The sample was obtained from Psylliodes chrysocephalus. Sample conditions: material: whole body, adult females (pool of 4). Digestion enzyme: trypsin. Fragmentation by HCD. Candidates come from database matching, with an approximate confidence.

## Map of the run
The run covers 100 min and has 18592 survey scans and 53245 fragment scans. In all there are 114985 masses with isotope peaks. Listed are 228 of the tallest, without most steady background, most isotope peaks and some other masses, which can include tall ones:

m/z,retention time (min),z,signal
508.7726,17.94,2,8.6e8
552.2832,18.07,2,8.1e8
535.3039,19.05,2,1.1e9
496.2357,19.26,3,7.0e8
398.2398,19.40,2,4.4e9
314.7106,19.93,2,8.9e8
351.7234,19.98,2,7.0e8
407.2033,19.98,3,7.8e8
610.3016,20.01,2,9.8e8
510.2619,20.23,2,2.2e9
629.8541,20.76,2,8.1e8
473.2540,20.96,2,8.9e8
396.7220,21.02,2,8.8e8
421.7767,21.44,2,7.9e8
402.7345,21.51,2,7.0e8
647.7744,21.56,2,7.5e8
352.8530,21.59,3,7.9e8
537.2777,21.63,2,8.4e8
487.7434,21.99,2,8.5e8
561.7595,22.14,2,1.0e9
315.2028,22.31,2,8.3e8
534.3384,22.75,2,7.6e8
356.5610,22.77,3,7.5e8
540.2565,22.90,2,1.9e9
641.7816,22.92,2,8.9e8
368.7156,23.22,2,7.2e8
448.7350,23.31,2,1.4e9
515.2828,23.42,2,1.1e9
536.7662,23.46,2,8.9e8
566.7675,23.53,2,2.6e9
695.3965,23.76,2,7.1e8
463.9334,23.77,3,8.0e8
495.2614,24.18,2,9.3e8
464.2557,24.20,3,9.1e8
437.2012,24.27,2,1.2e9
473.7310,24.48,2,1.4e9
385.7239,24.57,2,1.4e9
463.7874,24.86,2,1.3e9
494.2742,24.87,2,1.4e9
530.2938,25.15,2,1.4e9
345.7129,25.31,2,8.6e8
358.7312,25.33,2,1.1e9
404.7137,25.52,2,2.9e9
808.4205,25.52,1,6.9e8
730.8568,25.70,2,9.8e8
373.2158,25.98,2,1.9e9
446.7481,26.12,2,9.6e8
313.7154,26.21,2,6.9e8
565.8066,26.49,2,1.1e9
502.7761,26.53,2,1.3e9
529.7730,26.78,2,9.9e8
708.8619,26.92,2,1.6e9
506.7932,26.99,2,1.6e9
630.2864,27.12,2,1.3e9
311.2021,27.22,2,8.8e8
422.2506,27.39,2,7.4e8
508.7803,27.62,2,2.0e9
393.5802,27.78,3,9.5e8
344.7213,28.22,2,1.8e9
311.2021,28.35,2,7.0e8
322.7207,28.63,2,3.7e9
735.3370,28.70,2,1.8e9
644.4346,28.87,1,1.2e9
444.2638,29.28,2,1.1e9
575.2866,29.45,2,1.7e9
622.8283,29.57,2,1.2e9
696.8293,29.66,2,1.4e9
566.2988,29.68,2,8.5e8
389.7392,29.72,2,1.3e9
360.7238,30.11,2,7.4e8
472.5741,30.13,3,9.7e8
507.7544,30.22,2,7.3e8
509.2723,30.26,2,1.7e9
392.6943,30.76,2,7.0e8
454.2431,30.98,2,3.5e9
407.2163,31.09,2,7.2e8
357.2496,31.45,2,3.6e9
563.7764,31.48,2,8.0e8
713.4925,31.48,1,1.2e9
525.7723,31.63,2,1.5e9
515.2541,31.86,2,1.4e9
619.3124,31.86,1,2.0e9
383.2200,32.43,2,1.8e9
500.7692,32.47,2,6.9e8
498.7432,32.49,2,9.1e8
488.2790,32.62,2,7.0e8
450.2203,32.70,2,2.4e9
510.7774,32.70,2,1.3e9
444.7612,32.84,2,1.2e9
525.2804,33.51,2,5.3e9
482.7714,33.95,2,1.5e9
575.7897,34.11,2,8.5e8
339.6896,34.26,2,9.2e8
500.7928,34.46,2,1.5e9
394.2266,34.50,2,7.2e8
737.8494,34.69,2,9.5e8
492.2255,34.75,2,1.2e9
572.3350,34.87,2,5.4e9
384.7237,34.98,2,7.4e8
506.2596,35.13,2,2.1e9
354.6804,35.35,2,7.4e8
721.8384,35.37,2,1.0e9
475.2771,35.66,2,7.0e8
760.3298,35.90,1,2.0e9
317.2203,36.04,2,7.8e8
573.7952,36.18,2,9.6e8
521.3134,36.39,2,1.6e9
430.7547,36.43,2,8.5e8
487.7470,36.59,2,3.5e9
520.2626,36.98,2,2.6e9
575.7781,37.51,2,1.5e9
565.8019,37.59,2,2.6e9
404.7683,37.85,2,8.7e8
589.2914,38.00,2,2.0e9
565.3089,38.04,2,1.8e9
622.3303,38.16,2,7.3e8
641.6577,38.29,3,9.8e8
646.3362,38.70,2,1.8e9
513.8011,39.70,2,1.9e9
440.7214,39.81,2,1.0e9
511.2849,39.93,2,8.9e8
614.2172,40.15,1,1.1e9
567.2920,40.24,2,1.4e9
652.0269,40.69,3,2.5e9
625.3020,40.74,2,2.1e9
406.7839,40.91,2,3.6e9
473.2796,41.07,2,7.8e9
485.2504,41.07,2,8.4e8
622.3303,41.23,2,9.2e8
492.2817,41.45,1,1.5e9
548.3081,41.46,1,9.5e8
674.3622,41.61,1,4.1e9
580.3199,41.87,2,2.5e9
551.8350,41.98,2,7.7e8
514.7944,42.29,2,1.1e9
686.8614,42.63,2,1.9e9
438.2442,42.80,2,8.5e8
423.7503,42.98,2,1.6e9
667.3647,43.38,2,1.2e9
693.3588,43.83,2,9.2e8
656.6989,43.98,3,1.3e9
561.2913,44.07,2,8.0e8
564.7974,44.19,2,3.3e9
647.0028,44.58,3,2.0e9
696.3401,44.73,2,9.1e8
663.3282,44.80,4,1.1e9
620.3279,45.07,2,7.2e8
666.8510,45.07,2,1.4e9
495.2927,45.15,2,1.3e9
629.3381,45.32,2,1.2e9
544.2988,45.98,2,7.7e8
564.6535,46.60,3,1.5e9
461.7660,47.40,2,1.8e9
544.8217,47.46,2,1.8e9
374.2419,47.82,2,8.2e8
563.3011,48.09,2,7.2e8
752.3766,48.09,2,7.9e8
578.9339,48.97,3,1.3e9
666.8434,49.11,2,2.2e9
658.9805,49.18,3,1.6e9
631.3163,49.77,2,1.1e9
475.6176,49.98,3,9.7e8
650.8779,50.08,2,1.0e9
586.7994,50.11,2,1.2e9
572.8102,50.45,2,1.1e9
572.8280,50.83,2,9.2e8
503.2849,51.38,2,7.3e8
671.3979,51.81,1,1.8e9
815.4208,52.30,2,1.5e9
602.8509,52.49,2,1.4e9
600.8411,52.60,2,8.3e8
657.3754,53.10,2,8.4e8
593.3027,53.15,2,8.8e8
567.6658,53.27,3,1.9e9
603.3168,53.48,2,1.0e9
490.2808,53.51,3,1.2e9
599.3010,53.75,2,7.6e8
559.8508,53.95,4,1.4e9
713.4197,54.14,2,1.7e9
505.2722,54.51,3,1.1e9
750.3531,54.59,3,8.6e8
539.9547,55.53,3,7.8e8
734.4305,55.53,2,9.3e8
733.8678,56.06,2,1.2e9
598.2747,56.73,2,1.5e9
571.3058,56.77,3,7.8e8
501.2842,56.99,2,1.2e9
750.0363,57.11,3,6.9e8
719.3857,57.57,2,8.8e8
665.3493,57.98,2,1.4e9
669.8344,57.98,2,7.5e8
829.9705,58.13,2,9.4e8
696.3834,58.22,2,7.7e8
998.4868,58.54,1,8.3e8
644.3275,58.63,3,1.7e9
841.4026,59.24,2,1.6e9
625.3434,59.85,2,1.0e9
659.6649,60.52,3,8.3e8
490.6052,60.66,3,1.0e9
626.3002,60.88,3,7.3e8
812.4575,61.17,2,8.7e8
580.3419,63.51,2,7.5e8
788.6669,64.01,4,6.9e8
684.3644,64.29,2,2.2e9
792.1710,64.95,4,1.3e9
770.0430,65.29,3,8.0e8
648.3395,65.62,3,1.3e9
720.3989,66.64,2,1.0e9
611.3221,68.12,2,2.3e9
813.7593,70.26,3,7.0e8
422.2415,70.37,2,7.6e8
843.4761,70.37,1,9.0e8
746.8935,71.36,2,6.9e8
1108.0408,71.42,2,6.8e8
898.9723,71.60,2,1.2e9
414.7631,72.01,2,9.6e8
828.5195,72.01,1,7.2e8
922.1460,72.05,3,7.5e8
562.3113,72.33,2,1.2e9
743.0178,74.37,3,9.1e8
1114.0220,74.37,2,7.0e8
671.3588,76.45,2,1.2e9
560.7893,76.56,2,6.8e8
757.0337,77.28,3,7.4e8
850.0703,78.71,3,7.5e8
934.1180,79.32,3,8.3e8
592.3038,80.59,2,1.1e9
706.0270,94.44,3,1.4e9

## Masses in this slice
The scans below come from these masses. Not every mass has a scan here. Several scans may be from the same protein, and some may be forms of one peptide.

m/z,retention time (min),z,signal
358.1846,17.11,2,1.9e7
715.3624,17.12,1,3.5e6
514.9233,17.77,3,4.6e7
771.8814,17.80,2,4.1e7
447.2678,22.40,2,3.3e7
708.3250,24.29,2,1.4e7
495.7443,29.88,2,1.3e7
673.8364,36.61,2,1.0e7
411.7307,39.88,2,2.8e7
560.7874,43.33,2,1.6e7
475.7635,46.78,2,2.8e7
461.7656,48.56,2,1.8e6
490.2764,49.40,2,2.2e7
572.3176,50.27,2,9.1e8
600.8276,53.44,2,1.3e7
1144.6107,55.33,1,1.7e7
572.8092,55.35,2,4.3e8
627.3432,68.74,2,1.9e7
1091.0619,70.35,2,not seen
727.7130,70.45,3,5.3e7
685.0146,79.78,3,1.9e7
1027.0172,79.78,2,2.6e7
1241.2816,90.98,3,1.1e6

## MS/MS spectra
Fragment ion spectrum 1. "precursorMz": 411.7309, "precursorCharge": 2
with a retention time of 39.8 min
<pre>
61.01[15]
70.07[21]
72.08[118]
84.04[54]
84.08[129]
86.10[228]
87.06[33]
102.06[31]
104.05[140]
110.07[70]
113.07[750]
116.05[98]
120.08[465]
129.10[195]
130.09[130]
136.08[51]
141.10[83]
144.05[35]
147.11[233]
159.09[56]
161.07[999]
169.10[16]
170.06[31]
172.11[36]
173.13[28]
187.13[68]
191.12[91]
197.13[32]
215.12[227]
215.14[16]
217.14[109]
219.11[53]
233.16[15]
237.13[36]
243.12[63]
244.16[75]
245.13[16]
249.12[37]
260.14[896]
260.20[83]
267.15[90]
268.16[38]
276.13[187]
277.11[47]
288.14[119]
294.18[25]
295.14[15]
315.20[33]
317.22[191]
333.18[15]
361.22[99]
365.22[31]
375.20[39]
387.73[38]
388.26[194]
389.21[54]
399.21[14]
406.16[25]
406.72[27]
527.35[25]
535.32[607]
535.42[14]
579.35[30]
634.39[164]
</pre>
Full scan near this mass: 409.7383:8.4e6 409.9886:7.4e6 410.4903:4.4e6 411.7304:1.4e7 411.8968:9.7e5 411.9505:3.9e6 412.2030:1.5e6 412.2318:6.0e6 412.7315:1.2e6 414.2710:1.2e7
Possible sequences:
1. (+57.02)-MVFAGLK [high]
From: Cytochrome c domain-containing protein (PSYICH_LOCUS1919, A0A9P0CIY4)
Peak labels: [(72.08, "V immonium"), (84.08, "K-NH3 immonium"), (86.10, "L/I immonium"), (104.05, "M immonium"), (120.08, "F immonium"), (129.10, "y1-H2O"), (130.09, "y1-NH3"), (147.11, "y1"), (161.07, "a1"), (191.12, "FA-CO internal"), (219.11, "FA internal"), (260.14, "a2"), (260.20, "y2"), (268.16, "y5^2+"), (276.13, "FAG internal"), (288.14, "b2"), (317.22, "y3"), (375.20, "VFAG internal"), (388.26, "y4"), (535.32, "y5"), (634.39, "y6")]

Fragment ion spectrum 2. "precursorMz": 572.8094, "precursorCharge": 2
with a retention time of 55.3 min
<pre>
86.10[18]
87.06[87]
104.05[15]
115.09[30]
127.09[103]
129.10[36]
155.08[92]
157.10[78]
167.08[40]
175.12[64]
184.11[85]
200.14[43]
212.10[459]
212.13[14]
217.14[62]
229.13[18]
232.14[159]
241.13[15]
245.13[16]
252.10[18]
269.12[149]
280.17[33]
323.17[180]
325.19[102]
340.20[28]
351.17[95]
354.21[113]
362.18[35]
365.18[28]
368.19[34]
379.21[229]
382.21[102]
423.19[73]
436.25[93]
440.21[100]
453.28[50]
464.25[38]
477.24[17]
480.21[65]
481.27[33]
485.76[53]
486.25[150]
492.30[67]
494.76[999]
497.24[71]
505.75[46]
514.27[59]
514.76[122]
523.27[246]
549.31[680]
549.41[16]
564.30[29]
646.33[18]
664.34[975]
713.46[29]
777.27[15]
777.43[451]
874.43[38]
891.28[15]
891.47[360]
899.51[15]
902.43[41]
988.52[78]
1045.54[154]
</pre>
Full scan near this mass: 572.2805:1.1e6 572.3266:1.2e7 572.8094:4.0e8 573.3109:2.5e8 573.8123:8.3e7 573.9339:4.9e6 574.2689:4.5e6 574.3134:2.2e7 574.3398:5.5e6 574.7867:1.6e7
Possible sequences:
1. VGPNLN(+0.98)GLFGR [very high]
From: Cytochrome c domain-containing protein (PSYICH_LOCUS1919, A0A9P0CIY4)
Peak labels: [(86.10, "L/I immonium"), (87.06, "N immonium"), (127.09, "GP-CO internal"), (129.10, "a2"), (155.08, "GP internal"), (157.10, "b2"), (175.12, "y1"), (184.11, "PN-CO internal"), (212.10, "PN internal"), (232.14, "y2"), (269.12, "GPN internal"), (325.19, "PNL internal"), (340.20, "a4"), (351.17, "b4-NH3"), (362.18, "y3-NH3"), (368.19, "b4"), (379.21, "y3"), (382.21, "GPNL internal"), (440.21, "PNLN(+0.98) internal"), (453.28, "a5"), (464.25, "b5-NH3"), (481.27, "b5"), (486.25, "y9-NH3^2+"), (492.30, "y4"), (494.76, "y9^2+"), (497.24, "PNLN(+0.98)G internal"), (514.76, "y10-NH3^2+"), (523.27, "y10^2+"), (549.31, "y5"), (564.30, "p-NH3^2+"), (664.34, "y6"), (777.43, "y7"), (874.43, "y8-NH3"), (891.47, "y8"), (988.52, "y9"), (1045.54, "y10")]

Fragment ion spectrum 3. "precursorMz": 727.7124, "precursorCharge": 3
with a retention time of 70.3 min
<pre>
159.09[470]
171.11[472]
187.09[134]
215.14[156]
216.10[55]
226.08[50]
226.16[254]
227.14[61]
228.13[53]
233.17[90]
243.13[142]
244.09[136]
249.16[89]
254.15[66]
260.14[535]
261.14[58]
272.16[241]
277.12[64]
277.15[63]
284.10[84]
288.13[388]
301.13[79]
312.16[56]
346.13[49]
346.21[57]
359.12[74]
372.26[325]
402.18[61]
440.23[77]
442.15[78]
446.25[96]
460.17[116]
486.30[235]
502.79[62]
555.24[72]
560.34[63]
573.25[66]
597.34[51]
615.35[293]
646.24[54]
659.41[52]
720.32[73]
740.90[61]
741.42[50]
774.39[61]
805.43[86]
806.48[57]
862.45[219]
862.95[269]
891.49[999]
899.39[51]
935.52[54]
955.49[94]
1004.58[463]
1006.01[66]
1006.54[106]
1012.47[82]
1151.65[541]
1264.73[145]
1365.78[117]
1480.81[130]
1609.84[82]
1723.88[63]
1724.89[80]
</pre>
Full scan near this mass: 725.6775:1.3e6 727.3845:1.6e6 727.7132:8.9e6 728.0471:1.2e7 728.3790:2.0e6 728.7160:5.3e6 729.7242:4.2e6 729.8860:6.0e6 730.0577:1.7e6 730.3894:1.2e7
Possible sequences:
1. GITWNEDTLFIYLENPKK [very high]
From: Cytochrome c domain-containing protein (PSYICH_LOCUS1919, A0A9P0CIY4)
Peak labels: [(159.09, "W immonium"), (171.11, "b2"), (215.14, "IT internal"), (216.10, "NE-CO internal"), (226.08, "NE-H2O internal"), (226.16, "PK internal"), (243.13, "LE internal"), (244.09, "NE internal"), (249.16, "IY-CO internal"), (254.15, "b3-H2O"), (260.14, "TW-CO internal"), (272.16, "b3"), (277.15, "IY internal"), (288.13, "TW internal"), (301.13, "WN internal"), (346.13, "EDT internal"), (359.12, "NED internal"), (372.26, "y3"), (402.18, "TWN internal"), (440.23, "b4-H2O"), (446.25, "y7^2+"), (460.17, "NEDT internal"), (486.30, "y4"), (502.79, "y8^2+"), (597.34, "y5-H2O"), (615.35, "y5"), (740.90, "y12^2+"), (805.43, "y13^2+"), (862.45, "y14^2+"), (862.95, "y14^2+ isotope"), (891.49, "y7"), (899.39, "b8-H2O"), (955.49, "y15^2+"), (1004.58, "y8"), (1006.01, "y16^2+"), (1012.47, "b9-H2O"), (1151.65, "y9"), (1264.73, "y10"), (1365.78, "y11"), (1480.81, "y12"), (1609.84, "y13"), (1723.88, "y14"), (1724.89, "y14 isotope")]

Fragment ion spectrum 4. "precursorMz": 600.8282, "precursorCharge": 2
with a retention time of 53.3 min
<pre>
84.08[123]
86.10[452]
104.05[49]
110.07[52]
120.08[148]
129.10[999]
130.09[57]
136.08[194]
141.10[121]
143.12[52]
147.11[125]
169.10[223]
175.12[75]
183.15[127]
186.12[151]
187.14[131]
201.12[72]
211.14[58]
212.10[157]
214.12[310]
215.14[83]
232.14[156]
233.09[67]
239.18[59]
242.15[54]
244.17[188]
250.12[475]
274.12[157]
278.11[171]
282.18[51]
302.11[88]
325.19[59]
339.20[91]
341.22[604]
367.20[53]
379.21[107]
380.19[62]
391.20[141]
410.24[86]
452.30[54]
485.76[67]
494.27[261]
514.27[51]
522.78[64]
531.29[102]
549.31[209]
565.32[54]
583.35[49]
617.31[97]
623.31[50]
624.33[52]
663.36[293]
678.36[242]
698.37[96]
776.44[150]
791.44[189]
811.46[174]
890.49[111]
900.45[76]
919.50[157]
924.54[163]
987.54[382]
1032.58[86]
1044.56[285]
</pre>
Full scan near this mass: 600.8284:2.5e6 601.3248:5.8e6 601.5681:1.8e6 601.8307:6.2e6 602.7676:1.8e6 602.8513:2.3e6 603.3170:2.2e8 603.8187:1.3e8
Relative to scan 2, the neutral mass is about 56.04 Da heavier. Shared peaks include that scan's y1, y2, y3 and y5. Moved by the same mass, divided by the ion's charge: that scan's y9 to 1044.56 (y10 here), y9^2+ to 522.78 (y10^2+ here).
Possible sequences:
1. (+57.02)-VGPNLNGLFGR [high]
From: Cytochrome c domain-containing protein (PSYICH_LOCUS1919, A0A9P0CIY4)
Peak labels: [(86.10, "L/I immonium"), (120.08, "F immonium"), (129.10, "a1"), (175.12, "y1"), (186.12, "a2"), (212.10, "PN internal"), (214.12, "b2"), (232.14, "y2"), (325.19, "PNL internal"), (379.21, "y3"), (485.76, "y9-NH3^2+"), (494.27, "y9^2+"), (514.27, "y10-NH3^2+"), (522.78, "y10^2+"), (549.31, "y5"), (663.36, "y6"), (776.44, "y7"), (890.49, "y8"), (987.54, "y9"), (1044.56, "y10")]

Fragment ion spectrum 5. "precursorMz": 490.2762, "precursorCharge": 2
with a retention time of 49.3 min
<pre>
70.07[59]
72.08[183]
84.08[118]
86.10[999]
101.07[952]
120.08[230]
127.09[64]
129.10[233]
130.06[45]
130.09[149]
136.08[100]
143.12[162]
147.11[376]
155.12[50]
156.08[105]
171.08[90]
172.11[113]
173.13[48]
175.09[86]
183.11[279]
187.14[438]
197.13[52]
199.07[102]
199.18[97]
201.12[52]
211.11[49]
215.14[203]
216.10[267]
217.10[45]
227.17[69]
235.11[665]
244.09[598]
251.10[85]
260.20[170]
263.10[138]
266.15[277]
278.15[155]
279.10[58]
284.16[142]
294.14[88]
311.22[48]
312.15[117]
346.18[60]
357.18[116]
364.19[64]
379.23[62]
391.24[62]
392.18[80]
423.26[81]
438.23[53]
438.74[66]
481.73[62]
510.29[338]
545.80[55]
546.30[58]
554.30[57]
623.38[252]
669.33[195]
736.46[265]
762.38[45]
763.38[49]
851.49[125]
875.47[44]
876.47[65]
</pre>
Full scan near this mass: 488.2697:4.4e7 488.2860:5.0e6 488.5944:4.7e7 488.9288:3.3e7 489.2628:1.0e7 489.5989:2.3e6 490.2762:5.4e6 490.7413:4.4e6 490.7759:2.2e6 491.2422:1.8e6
Possible sequences:
1. (+57.02)-ADLISYLK [high]
From: Cytochrome c domain-containing protein (PSYICH_LOCUS1919, A0A9P0CIY4)
Peak labels: [(84.08, "K-NH3 immonium"), (86.10, "L/I immonium"), (101.07, "a1"), (129.10, "y1-H2O"), (130.09, "y1-NH3"), (136.08, "Y immonium"), (147.11, "y1"), (173.13, "IS-CO internal"), (183.11, "IS-H2O internal"), (199.18, "LI-CO internal"), (201.12, "IS internal"), (216.10, "a2"), (227.17, "LI internal"), (244.09, "b2"), (251.10, "SY internal"), (260.20, "y2"), (346.18, "ISY-H2O internal"), (357.18, "b3"), (364.19, "ISY internal"), (423.26, "y3"), (510.29, "y4"), (623.38, "y5"), (736.46, "y6"), (851.49, "y7")]

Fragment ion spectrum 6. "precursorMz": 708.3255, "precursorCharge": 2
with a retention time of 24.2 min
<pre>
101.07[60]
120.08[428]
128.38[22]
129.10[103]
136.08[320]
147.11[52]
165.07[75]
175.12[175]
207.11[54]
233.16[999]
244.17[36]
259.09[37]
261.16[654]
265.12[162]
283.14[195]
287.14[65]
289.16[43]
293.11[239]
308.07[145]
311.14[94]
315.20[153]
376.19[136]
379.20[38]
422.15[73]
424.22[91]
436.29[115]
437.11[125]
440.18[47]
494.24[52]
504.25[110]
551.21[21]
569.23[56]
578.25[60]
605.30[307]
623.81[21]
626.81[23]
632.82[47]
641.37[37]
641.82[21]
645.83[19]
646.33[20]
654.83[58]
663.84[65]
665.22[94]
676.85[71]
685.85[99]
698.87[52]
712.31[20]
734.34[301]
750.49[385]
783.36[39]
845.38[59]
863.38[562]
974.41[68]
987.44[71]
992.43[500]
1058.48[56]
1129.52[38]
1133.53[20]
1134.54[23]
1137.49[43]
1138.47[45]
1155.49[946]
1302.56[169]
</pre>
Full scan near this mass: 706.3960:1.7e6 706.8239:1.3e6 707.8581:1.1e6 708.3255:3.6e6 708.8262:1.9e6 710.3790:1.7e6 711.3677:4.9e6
Possible sequences: not identified

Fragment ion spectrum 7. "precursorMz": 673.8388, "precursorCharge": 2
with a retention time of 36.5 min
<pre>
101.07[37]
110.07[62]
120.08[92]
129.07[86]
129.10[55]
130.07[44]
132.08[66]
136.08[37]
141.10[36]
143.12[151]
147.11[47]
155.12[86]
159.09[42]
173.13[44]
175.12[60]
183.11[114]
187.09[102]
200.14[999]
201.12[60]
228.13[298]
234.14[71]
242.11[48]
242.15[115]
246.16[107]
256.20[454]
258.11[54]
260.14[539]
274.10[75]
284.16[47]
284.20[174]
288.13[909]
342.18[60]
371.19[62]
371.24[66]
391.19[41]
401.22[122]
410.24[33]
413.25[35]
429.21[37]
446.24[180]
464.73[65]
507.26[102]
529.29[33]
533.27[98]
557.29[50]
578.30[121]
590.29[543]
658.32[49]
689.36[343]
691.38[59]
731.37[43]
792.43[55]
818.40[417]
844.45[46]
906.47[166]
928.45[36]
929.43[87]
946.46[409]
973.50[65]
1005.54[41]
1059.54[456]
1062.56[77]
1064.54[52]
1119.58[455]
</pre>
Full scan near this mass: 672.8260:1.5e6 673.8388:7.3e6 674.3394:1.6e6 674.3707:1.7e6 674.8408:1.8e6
Possible sequences:
1. TWLQEVGSPSSR [very high]
From: acylphosphatase (PSYICH_LOCUS10385, A0A9P0D1R3)
Peak labels: [(101.07, "Q immonium"), (159.09, "W immonium"), (175.12, "y1"), (242.11, "GSP internal"), (242.15, "LQ internal"), (258.11, "QE internal"), (260.14, "a2"), (288.13, "b2"), (371.19, "LQE internal"), (401.22, "b3"), (429.21, "y4-NH3"), (446.24, "y4"), (464.73, "y9-H2O^2+"), (533.27, "y5"), (590.29, "y6"), (658.32, "b5"), (689.36, "y7"), (818.40, "y8"), (928.45, "y9-H2O"), (929.43, "y9-NH3"), (946.46, "y9"), (1059.54, "y10")]

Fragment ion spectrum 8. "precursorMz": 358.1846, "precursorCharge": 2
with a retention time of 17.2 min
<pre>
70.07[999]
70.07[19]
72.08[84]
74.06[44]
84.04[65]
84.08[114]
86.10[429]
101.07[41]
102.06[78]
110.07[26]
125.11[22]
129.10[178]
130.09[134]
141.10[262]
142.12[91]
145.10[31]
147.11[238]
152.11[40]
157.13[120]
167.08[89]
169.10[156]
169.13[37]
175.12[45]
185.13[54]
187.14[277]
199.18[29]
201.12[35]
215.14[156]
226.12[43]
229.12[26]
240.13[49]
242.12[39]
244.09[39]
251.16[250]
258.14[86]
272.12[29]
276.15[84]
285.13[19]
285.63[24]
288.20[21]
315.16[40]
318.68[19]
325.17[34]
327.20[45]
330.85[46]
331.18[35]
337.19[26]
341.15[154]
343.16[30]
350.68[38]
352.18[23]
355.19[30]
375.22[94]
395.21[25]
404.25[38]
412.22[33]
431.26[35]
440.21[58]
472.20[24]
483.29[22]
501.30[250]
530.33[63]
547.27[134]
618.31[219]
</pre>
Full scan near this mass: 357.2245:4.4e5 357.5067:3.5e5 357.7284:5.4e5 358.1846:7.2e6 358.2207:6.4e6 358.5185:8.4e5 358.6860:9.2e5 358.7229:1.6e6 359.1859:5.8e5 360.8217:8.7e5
Possible sequences:
1. PAGDVEK [very high]
From: Cytochrome c domain-containing protein (PSYICH_LOCUS1919, A0A9P0CIY4)
Peak labels: [(70.07, "P immonium"), (72.08, "V immonium"), (84.04, "E-H2O immonium"), (84.08, "K-NH3 immonium"), (102.06, "E immonium"), (129.10, "y1-H2O"), (130.09, "y1-NH3"), (141.10, "a2"), (147.11, "y1"), (169.10, "b2"), (201.12, "VE-CO internal"), (226.12, "b3"), (229.12, "VE internal"), (244.09, "AGD internal"), (258.14, "y2-H2O"), (272.12, "GDV internal"), (276.15, "y2"), (341.15, "b4"), (343.16, "AGDV internal"), (375.22, "y3"), (412.22, "a5"), (440.21, "b5"), (547.27, "y5"), (618.31, "y6")]

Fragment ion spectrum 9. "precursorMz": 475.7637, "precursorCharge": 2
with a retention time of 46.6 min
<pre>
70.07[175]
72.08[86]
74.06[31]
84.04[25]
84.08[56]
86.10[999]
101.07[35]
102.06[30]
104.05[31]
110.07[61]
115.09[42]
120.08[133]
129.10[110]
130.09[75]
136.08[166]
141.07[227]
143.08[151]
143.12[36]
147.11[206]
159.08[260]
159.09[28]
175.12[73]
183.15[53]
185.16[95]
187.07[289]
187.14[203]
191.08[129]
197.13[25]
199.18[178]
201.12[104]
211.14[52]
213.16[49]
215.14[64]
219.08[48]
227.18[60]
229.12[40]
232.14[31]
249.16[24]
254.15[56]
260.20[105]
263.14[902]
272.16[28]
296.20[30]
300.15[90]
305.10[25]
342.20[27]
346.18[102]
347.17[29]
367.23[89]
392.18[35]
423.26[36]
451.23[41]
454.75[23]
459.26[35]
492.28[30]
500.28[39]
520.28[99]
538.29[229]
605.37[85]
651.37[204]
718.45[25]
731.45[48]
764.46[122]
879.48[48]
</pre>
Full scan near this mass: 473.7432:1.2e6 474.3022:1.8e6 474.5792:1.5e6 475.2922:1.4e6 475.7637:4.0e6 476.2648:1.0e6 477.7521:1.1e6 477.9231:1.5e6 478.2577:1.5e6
Relative to scan 5, this peptide measures about 29.03 Da lighter. Recurring here: scan 5's y1, y2 and y3.
Possible sequences:
1. ADLIS(+27.99)YLK [high]
From: Cytochrome c domain-containing protein (PSYICH_LOCUS1919, A0A9P0CIY4)
Peak labels: [(84.08, "K-NH3 immonium"), (86.10, "L/I immonium"), (129.10, "y1-H2O"), (130.09, "y1-NH3"), (136.08, "Y immonium"), (147.11, "y1"), (159.08, "a2"), (187.07, "b2"), (199.18, "LI-CO internal"), (201.12, "DL-CO internal"), (227.18, "LI internal"), (229.12, "DL internal"), (260.20, "y2"), (272.16, "a3"), (300.15, "b3"), (342.20, "DLI internal"), (392.18, "IS(+27.99)Y internal"), (423.26, "y3"), (520.28, "y4-H2O"), (538.29, "y4"), (651.37, "y5"), (764.46, "y6"), (879.48, "y7")]

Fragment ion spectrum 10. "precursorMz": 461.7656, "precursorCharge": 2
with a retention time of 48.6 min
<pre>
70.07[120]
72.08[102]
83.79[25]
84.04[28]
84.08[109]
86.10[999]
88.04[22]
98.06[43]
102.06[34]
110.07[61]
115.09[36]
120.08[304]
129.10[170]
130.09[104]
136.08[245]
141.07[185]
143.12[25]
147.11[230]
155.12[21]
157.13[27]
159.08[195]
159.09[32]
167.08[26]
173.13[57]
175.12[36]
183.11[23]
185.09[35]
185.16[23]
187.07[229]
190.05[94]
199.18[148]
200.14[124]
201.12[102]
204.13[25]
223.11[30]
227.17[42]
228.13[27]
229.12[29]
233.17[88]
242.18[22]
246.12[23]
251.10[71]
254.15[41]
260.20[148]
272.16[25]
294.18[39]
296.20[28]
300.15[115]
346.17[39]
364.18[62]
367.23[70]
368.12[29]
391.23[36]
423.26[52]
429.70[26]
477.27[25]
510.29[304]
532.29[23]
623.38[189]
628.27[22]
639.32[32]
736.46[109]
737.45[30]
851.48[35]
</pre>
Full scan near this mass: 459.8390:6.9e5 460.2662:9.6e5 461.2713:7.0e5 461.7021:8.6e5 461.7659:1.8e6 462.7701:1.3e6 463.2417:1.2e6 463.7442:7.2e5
Relative to scan 5, this peptide measures about 57.02 Da lighter. Shared peaks include that scan's y1, y2, y3, y4, y5, y6 and y7. Moved by the same mass: that scan's b2 to 187.07, b3 to 300.15.
Possible sequences:
1. ADLISYLK [very high]
From: Cytochrome c domain-containing protein (PSYICH_LOCUS1919, A0A9P0CIY4)
Peak labels: [(84.08, "K-NH3 immonium"), (86.10, "L/I immonium"), (88.04, "D immonium"), (129.10, "y1-H2O"), (130.09, "y1-NH3"), (136.08, "Y immonium"), (147.11, "y1"), (159.08, "a2"), (173.13, "IS-CO internal"), (183.11, "IS-H2O internal"), (187.07, "b2"), (199.18, "LI-CO internal"), (201.12, "IS internal"), (223.11, "SY-CO internal"), (227.17, "LI internal"), (229.12, "DL internal"), (242.18, "y2-H2O"), (251.10, "SY internal"), (260.20, "y2"), (272.16, "a3"), (300.15, "b3"), (364.18, "ISY internal"), (423.26, "y3"), (477.27, "LISY internal"), (510.29, "y4"), (623.38, "y5"), (736.46, "y6"), (851.48, "y7")]

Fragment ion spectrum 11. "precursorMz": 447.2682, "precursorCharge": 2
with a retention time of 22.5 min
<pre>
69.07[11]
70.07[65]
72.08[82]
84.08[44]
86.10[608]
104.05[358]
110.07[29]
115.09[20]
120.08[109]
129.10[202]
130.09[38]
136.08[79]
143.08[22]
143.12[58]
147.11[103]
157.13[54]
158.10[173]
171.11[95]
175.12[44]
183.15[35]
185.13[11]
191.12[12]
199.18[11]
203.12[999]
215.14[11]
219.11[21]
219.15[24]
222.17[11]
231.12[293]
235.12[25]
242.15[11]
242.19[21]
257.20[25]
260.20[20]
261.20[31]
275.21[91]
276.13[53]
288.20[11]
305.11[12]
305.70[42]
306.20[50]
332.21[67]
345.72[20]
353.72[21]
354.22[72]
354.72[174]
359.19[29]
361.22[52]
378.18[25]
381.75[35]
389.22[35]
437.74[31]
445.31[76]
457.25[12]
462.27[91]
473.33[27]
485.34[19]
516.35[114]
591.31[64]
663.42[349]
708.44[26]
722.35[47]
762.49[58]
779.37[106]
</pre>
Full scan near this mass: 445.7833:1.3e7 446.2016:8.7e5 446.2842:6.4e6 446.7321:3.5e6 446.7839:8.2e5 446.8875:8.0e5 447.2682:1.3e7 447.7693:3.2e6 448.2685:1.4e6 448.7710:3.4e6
Possible sequences:
1. MVFAGLKK [very high]
From: Cytochrome c domain-containing protein (PSYICH_LOCUS1919, A0A9P0CIY4)
Peak labels: [(72.08, "V immonium"), (84.08, "K-NH3 immonium"), (86.10, "L/I immonium"), (104.05, "M immonium"), (120.08, "F immonium"), (129.10, "y1-H2O"), (130.09, "y1-NH3"), (143.12, "GL-CO internal"), (147.11, "y1"), (171.11, "GL internal"), (191.12, "FA-CO internal"), (203.12, "a2"), (219.11, "FA internal"), (231.12, "b2"), (242.15, "AGL internal"), (242.19, "LK internal"), (257.20, "y2-H2O"), (275.21, "y2"), (276.13, "FAG internal"), (332.21, "y6^2+"), (378.18, "b3"), (381.75, "y7^2+"), (389.22, "FAGL internal"), (445.31, "y4"), (516.35, "y5"), (663.42, "y6"), (762.49, "y7")]

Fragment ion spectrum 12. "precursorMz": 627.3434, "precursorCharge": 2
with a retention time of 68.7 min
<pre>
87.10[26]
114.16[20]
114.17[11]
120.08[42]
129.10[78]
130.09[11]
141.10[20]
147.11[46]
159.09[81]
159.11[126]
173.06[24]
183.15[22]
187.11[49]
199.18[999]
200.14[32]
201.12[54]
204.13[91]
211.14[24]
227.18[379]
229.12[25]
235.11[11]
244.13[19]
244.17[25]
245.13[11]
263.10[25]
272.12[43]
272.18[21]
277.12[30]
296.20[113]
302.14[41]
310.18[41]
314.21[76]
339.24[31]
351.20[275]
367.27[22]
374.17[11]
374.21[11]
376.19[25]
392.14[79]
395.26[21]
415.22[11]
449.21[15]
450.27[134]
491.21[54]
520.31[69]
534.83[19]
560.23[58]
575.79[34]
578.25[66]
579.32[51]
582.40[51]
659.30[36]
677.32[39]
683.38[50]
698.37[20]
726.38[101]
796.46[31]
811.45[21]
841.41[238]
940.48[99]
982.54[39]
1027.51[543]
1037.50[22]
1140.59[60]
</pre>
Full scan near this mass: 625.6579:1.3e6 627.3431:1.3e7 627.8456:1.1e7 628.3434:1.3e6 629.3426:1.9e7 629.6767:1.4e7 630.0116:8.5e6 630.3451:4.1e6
Possible sequences:
1. LLSVDFEVFGK [very high]
From: acylphosphatase (PSYICH_LOCUS10385, A0A9P0D1R3)
Peak labels: [(120.08, "F immonium"), (129.10, "y1-H2O"), (130.09, "y1-NH3"), (147.11, "y1"), (187.11, "y2-NH3"), (199.18, "a2"), (201.12, "LS internal"), (204.13, "y2"), (227.18, "b2"), (229.12, "EV internal"), (235.11, "DF-CO internal"), (263.10, "DF internal"), (277.12, "FE internal"), (296.20, "b3-H2O"), (302.14, "SVD internal"), (314.21, "b3"), (351.20, "y3"), (376.19, "FEV internal"), (392.14, "DFE internal"), (395.26, "b4-H2O"), (415.22, "LSVD internal"), (449.21, "SVDF internal"), (450.27, "y4"), (491.21, "VDFE internal"), (726.38, "y6"), (841.41, "y7"), (940.48, "y8"), (1027.51, "y9"), (1140.59, "y10")]

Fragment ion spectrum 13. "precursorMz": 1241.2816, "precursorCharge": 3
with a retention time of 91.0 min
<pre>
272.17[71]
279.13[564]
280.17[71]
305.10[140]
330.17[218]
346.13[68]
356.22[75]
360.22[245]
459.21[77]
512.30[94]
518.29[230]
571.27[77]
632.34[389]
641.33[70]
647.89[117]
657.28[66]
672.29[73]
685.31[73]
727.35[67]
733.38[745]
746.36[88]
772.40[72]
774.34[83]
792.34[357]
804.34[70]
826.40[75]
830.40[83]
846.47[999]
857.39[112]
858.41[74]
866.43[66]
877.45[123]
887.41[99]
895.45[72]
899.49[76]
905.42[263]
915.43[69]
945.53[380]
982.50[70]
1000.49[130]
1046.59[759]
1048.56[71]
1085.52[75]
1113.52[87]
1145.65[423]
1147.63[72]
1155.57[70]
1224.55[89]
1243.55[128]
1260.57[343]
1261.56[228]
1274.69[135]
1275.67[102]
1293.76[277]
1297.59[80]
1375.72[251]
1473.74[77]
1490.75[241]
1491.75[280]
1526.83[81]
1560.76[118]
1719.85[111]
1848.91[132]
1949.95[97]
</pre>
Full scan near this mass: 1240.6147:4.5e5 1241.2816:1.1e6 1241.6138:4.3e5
Possible sequences:
1. TIDSTAGGPLSMEPMGLIETDLDTEVTVITNSANVK at M+2 [high]
From: Uncharacterized protein (PSYICH_LOCUS6702, A0A9P0CWP6)
Peak labels: [(330.17, "b3"), (356.22, "LIE internal"), (360.22, "y3"), (459.21, "IETD internal"), (518.29, "y5"), (571.27, "b6-H2O"), (632.34, "y6"), (641.33, "PMGLIE internal"), (685.31, "b8-H2O"), (733.38, "y7"), (846.47, "y8"), (895.45, "b10-H2O"), (945.53, "y9"), (1000.49, "b11"), (1046.59, "y10"), (1113.52, "b12-H2O"), (1145.65, "y11"), (1260.57, "b13"), (1274.69, "y12"), (1473.74, "y14-NH3"), (1490.75, "y14"), (1491.75, "y14 isotope")]

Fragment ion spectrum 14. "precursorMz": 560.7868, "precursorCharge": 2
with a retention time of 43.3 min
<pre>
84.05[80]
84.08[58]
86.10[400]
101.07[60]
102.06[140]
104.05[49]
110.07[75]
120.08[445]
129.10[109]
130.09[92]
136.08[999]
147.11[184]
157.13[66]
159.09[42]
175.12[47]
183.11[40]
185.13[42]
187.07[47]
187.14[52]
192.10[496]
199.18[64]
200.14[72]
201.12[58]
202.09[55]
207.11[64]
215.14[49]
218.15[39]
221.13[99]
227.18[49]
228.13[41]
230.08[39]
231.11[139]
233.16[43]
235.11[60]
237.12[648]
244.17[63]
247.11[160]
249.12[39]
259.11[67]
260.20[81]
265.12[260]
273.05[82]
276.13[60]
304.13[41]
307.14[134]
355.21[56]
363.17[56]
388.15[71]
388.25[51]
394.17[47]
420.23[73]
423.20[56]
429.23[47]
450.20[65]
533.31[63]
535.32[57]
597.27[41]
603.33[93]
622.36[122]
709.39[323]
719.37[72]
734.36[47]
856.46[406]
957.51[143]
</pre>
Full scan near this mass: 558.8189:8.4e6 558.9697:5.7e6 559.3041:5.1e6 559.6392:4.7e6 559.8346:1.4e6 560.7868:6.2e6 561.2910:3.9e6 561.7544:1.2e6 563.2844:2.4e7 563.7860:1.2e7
Possible sequences:
1. YTFSSFQIK [very high]
From: acylphosphatase (PSYICH_LOCUS10385, A0A9P0D1R3)
Peak labels: [(84.05, "Q-NH3 immonium"), (84.08, "K-NH3 immonium"), (86.10, "L/I immonium"), (101.07, "Q immonium"), (120.08, "F immonium"), (129.10, "y1-H2O"), (130.09, "y1-NH3"), (136.08, "Y immonium"), (147.11, "y1"), (207.11, "FS-CO internal"), (221.13, "TF-CO internal"), (231.11, "TF-H2O internal"), (235.11, "FS internal"), (237.12, "a2"), (247.11, "b2-H2O"), (249.12, "TF internal"), (260.20, "y2"), (265.12, "b2"), (276.13, "FQ internal"), (363.17, "SFQ internal"), (388.25, "y3"), (394.17, "b3-H2O"), (450.20, "SSFQ internal"), (535.32, "y4"), (622.36, "y5"), (709.39, "y6"), (856.46, "y7"), (957.51, "y8")]

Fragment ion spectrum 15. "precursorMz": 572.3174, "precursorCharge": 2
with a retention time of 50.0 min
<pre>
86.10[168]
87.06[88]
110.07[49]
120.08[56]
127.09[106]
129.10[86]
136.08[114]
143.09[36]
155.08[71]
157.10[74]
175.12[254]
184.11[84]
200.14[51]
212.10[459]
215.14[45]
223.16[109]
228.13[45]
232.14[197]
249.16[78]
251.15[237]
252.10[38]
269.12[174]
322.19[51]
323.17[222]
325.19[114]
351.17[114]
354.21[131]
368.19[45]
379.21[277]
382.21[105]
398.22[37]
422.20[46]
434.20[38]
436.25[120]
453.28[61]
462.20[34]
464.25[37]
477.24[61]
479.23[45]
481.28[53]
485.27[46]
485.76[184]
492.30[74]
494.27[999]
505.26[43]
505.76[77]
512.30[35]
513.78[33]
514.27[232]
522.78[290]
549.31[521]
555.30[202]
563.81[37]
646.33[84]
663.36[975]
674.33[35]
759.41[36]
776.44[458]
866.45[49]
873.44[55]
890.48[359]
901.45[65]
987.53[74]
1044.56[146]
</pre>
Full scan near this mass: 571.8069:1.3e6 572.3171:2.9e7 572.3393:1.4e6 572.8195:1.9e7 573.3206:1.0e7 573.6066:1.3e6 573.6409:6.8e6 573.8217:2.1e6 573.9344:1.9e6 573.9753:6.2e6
Relative to scan 4, this peptide measures about 57.02 Da lighter. The peaks in common include scan 4's y5, y6, y7, y8, y9, y9^2+, y10 and y10^2+. Moved by the same mass: scan 4's b2 to 157.10.
Possible sequences:
1. VGPNLNGLFGR [very high]
From: Cytochrome c domain-containing protein (PSYICH_LOCUS1919, A0A9P0CIY4)
Peak labels: [(86.10, "L/I immonium"), (87.06, "N immonium"), (120.08, "F immonium"), (127.09, "GP-CO internal"), (129.10, "a2"), (155.08, "GP internal"), (157.10, "b2"), (175.12, "y1"), (184.11, "PN-CO internal"), (200.14, "NL-CO internal"), (212.10, "PN internal"), (228.13, "NL internal"), (232.14, "y2"), (269.12, "GPN internal"), (325.19, "PNL internal"), (351.17, "b4-NH3"), (368.19, "b4"), (379.21, "y3"), (382.21, "GPNL internal"), (453.28, "a5"), (464.25, "b5-NH3"), (481.28, "b5"), (485.76, "y9-NH3^2+"), (492.30, "y4"), (494.27, "y9^2+"), (514.27, "y10-NH3^2+"), (522.78, "y10^2+"), (549.31, "y5"), (563.81, "p-NH3^2+"), (646.33, "y6-NH3"), (663.36, "y6"), (759.41, "y7-NH3"), (776.44, "y7"), (890.48, "y8"), (987.53, "y9"), (1044.56, "y10")]

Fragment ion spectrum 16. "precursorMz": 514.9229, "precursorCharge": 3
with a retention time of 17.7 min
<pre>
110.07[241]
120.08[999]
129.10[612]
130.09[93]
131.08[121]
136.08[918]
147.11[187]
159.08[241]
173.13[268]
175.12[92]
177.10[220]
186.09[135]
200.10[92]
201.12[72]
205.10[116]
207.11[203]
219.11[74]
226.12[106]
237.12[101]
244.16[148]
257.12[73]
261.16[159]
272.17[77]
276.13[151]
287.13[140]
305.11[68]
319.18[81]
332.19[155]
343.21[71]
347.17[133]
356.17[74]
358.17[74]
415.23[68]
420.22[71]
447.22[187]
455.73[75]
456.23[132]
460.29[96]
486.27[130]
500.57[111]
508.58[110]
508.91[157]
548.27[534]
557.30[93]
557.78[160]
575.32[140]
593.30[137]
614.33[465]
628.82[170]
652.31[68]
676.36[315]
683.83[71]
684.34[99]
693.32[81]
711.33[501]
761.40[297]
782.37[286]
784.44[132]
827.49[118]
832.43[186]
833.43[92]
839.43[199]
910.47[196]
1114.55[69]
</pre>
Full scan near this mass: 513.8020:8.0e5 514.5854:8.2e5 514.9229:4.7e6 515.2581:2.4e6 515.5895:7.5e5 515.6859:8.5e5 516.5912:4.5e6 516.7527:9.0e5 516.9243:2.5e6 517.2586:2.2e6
Possible sequences:
1. KTGQAAGFAYTDANK [very high]
From: Cytochrome c domain-containing protein (PSYICH_LOCUS1919, A0A9P0CIY4)
Peak labels: [(120.08, "F immonium"), (129.10, "y1-H2O"), (130.09, "y1-NH3"), (131.08, "y2^2+"), (136.08, "Y immonium"), (147.11, "y1"), (159.08, "TG internal"), (177.10, "GF-CO internal"), (186.09, "GQ internal"), (200.10, "QA internal"), (205.10, "GF internal"), (219.11, "FA internal"), (257.12, "GQA internal"), (261.16, "y2"), (276.13, "AGF internal"), (287.13, "TGQ internal"), (332.19, "y3"), (347.17, "y6-H2O^2+"), (356.17, "y6^2+"), (358.17, "TGQA internal"), (415.23, "b4"), (447.22, "y4"), (486.27, "b5"), (548.27, "y5"), (557.30, "b6"), (614.33, "b7"), (693.32, "y6-H2O"), (711.33, "y6"), (761.40, "b8"), (782.37, "y7"), (832.43, "b9")]

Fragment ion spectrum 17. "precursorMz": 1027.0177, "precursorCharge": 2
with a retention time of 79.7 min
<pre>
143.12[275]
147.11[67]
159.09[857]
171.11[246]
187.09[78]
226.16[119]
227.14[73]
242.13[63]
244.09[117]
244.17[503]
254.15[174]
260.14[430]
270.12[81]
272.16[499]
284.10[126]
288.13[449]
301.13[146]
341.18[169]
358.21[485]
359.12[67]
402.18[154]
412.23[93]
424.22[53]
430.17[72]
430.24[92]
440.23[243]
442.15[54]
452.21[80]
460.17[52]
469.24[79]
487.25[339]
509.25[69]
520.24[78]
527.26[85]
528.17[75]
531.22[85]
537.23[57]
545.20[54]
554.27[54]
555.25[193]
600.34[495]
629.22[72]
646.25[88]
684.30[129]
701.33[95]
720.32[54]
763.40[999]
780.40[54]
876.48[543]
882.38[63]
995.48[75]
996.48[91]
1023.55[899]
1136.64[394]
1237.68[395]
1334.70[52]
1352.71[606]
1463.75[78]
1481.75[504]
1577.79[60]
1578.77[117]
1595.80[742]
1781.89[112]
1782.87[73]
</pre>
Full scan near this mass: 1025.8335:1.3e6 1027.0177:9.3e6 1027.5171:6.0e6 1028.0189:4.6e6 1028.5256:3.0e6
Compared with scan 3, the neutral mass is about 128.09 Da lighter. Recurring here: that scan's b2 and b3. Moved by the same mass: that scan's y3 to 244.17 (y2 here), y4 to 358.21 (y3 here), y5 to 487.25 (y4 here), y7 to 763.40 (y6 here), y8 to 876.48 (y7 here).
Possible sequences:
1. GITWNEDTLFIYLENPK [very high]
From: Cytochrome c domain-containing protein (PSYICH_LOCUS1919, A0A9P0CIY4)
Peak labels: [(143.12, "a2"), (147.11, "y1"), (159.09, "W immonium"), (171.11, "b2"), (226.16, "y2-H2O"), (227.14, "y2-NH3"), (244.09, "NE internal"), (244.17, "y2"), (254.15, "b3-H2O"), (260.14, "TW-CO internal"), (270.12, "TW-H2O internal"), (272.16, "b3"), (288.13, "TW internal"), (301.13, "WN internal"), (341.18, "y3-NH3"), (358.21, "y3"), (359.12, "NED internal"), (402.18, "TWN internal"), (424.22, "FIY internal"), (430.17, "WNE internal"), (440.23, "b4-H2O"), (460.17, "NEDT internal"), (469.24, "y4-H2O"), (487.25, "y4"), (520.24, "YLEN internal"), (531.22, "TWNE internal"), (545.20, "WNED internal"), (554.27, "b5-H2O"), (555.25, "b5-NH3"), (600.34, "y5"), (684.30, "b6-NH3"), (763.40, "y6"), (876.48, "y7"), (1023.55, "y8"), (1136.64, "y9"), (1237.68, "y10"), (1334.70, "y11-H2O"), (1352.71, "y11"), (1463.75, "y12-H2O"), (1481.75, "y12"), (1577.79, "y13-H2O"), (1578.77, "y13-NH3"), (1595.80, "y13"), (1781.89, "y14")]

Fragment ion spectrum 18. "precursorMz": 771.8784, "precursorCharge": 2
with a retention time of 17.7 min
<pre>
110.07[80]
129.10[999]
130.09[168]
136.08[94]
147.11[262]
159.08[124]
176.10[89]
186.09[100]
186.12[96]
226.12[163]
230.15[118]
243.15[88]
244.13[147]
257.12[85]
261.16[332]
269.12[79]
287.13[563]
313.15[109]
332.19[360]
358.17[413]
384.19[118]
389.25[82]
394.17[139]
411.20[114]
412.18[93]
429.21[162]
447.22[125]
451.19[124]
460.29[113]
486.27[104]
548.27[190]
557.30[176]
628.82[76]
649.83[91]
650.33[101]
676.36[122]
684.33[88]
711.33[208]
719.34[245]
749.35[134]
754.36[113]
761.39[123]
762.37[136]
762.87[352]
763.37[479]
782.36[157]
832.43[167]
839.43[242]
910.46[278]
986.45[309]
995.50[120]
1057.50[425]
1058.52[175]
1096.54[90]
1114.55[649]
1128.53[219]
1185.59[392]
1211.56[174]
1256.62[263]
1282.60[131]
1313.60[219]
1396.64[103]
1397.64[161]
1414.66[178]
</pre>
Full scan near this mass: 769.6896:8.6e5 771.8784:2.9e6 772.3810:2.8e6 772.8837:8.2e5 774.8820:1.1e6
The same neutral mass as scan 16, at another charge and at about the same time. Recurring here: scan 16's b9, y1, y2, y3, y4, y5, y6 and y7.
Possible sequences:
1. KTGQAAGFAYTDANK [very high]
From: Cytochrome c domain-containing protein (PSYICH_LOCUS1919, A0A9P0CIY4)
Peak labels: [(129.10, "y1-H2O"), (130.09, "y1-NH3"), (136.08, "Y immonium"), (147.11, "y1"), (159.08, "TG internal"), (186.09, "GQ internal"), (230.15, "b2"), (243.15, "y2-H2O"), (244.13, "y2-NH3"), (257.12, "GQA internal"), (261.16, "y2"), (269.12, "TGQ-H2O internal"), (287.13, "TGQ internal"), (332.19, "y3"), (358.17, "TGQA internal"), (429.21, "y4-H2O"), (447.22, "y4"), (486.27, "b5"), (548.27, "y5"), (557.30, "b6"), (711.33, "y6"), (761.39, "b8"), (762.87, "p-H2O^2+"), (763.37, "p-NH3^2+"), (782.36, "y7"), (832.43, "b9"), (986.45, "y9"), (995.50, "b10"), (1057.50, "y10"), (1096.54, "b11"), (1128.53, "y11"), (1211.56, "b12"), (1282.60, "b13"), (1313.60, "y13"), (1396.64, "b14"), (1397.64, "y14-NH3"), (1414.66, "y14")]

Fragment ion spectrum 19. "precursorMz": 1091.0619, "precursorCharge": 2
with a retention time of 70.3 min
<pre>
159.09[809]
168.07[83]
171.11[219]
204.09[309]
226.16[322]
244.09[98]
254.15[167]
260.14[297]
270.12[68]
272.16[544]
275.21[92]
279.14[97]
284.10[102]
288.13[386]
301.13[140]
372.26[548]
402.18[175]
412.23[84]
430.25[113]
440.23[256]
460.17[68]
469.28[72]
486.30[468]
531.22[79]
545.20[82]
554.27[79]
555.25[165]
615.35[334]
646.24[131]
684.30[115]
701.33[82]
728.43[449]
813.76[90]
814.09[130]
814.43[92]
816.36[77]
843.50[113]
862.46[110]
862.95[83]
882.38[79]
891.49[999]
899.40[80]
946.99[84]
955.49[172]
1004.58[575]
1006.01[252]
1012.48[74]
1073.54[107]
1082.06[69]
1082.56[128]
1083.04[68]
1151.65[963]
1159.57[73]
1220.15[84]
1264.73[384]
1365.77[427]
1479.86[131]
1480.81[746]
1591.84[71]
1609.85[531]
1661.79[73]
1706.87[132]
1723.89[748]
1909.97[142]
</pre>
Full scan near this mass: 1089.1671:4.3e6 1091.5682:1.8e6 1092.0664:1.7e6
Same neutral mass as scan 3, at another charge and at about the same time. Shared peaks include that scan's y9, y10, y11, y12, y13, y14, y15^2+ and y16^2+.
Possible sequences:
1. GITWNEDTLFIYLENPKK [very high]
From: Cytochrome c domain-containing protein (PSYICH_LOCUS1919, A0A9P0CIY4)
Peak labels: [(159.09, "W immonium"), (171.11, "b2"), (226.16, "PK internal"), (254.15, "b3-H2O"), (260.14, "TW-CO internal"), (270.12, "TW-H2O internal"), (272.16, "b3"), (275.21, "y2"), (288.13, "TW internal"), (301.13, "WN internal"), (372.26, "y3"), (402.18, "TWN internal"), (440.23, "b4-H2O"), (460.17, "NEDT internal"), (469.28, "y4-NH3"), (486.30, "y4"), (531.22, "TWNE internal"), (545.20, "WNED internal"), (554.27, "b5-H2O"), (555.25, "b5-NH3"), (615.35, "y5"), (684.30, "b6-NH3"), (701.33, "b6"), (728.43, "y6"), (891.49, "y7"), (955.49, "y15^2+"), (1004.58, "y8"), (1006.01, "y16^2+"), (1012.48, "b9-H2O"), (1082.06, "p-H2O^2+"), (1082.56, "p-NH3^2+"), (1151.65, "y9"), (1264.73, "y10"), (1365.77, "y11"), (1480.81, "y12"), (1591.84, "y13-H2O"), (1609.85, "y13"), (1706.87, "y14-NH3"), (1723.89, "y14"), (1909.97, "y15")]

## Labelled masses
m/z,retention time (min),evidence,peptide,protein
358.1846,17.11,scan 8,PAGDVEK,Cytochrome c domain-containing protein (A0A9P0CIY4)
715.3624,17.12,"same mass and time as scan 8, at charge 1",PAGDVEK,Cytochrome c domain-containing protein (A0A9P0CIY4)
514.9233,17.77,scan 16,KTGQAAGFAYTDANK,Cytochrome c domain-containing protein (A0A9P0CIY4)
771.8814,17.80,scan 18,KTGQAAGFAYTDANK,Cytochrome c domain-containing protein (A0A9P0CIY4)
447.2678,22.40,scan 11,MVFAGLKK,Cytochrome c domain-containing protein (A0A9P0CIY4)
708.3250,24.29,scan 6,no label,-
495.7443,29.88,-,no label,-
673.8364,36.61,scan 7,TWLQEVGSPSSR,acylphosphatase (A0A9P0D1R3)
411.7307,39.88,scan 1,(+57.02)-MVFAGLK,Cytochrome c domain-containing protein (A0A9P0CIY4)
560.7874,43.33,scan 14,YTFSSFQIK,acylphosphatase (A0A9P0D1R3)
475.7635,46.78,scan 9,ADLIS(+27.99)YLK,Cytochrome c domain-containing protein (A0A9P0CIY4)
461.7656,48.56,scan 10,ADLISYLK,Cytochrome c domain-containing protein (A0A9P0CIY4)
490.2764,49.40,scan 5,(+57.02)-ADLISYLK,Cytochrome c domain-containing protein (A0A9P0CIY4)
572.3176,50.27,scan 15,VGPNLNGLFGR,Cytochrome c domain-containing protein (A0A9P0CIY4)
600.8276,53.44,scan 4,(+57.02)-VGPNLNGLFGR,Cytochrome c domain-containing protein (A0A9P0CIY4)
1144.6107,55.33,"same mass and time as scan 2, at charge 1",VGPNLN(+0.98)GLFGR,Cytochrome c domain-containing protein (A0A9P0CIY4)
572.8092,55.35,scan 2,VGPNLN(+0.98)GLFGR,Cytochrome c domain-containing protein (A0A9P0CIY4)
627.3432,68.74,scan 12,LLSVDFEVFGK,acylphosphatase (A0A9P0D1R3)
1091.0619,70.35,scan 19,GITWNEDTLFIYLENPKK,Cytochrome c domain-containing protein (A0A9P0CIY4)
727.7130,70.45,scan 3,GITWNEDTLFIYLENPKK,Cytochrome c domain-containing protein (A0A9P0CIY4)
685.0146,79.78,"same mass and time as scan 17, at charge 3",GITWNEDTLFIYLENPK,Cytochrome c domain-containing protein (A0A9P0CIY4)
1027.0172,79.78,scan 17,GITWNEDTLFIYLENPK,Cytochrome c domain-containing protein (A0A9P0CIY4)
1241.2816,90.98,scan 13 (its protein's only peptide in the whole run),TIDSTAGGPLSMEPMGLIETDLDTEVTVITNSANVK at M+2,Uncharacterized protein (A0A9P0CWP6) (rests on one peptide)

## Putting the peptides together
- Scans 1, 2, 3, 4, 5, 8, 9, 10, 11, 15, 16, 17, 18 and 19: 8 peptides of Cytochrome c domain-containing protein (PSYICH_LOCUS1919, A0A9P0CIY4). These scans cover residues 4-10, 33-58, 61-78, 85-92 and 97-104 of its 108 residues.
- Scans 7, 12 and 14: 3 peptides of acylphosphatase (PSYICH_LOCUS10385, A0A9P0D1R3). These scans cover residues 31-41, 88-99 and 114-122 of its 123 residues.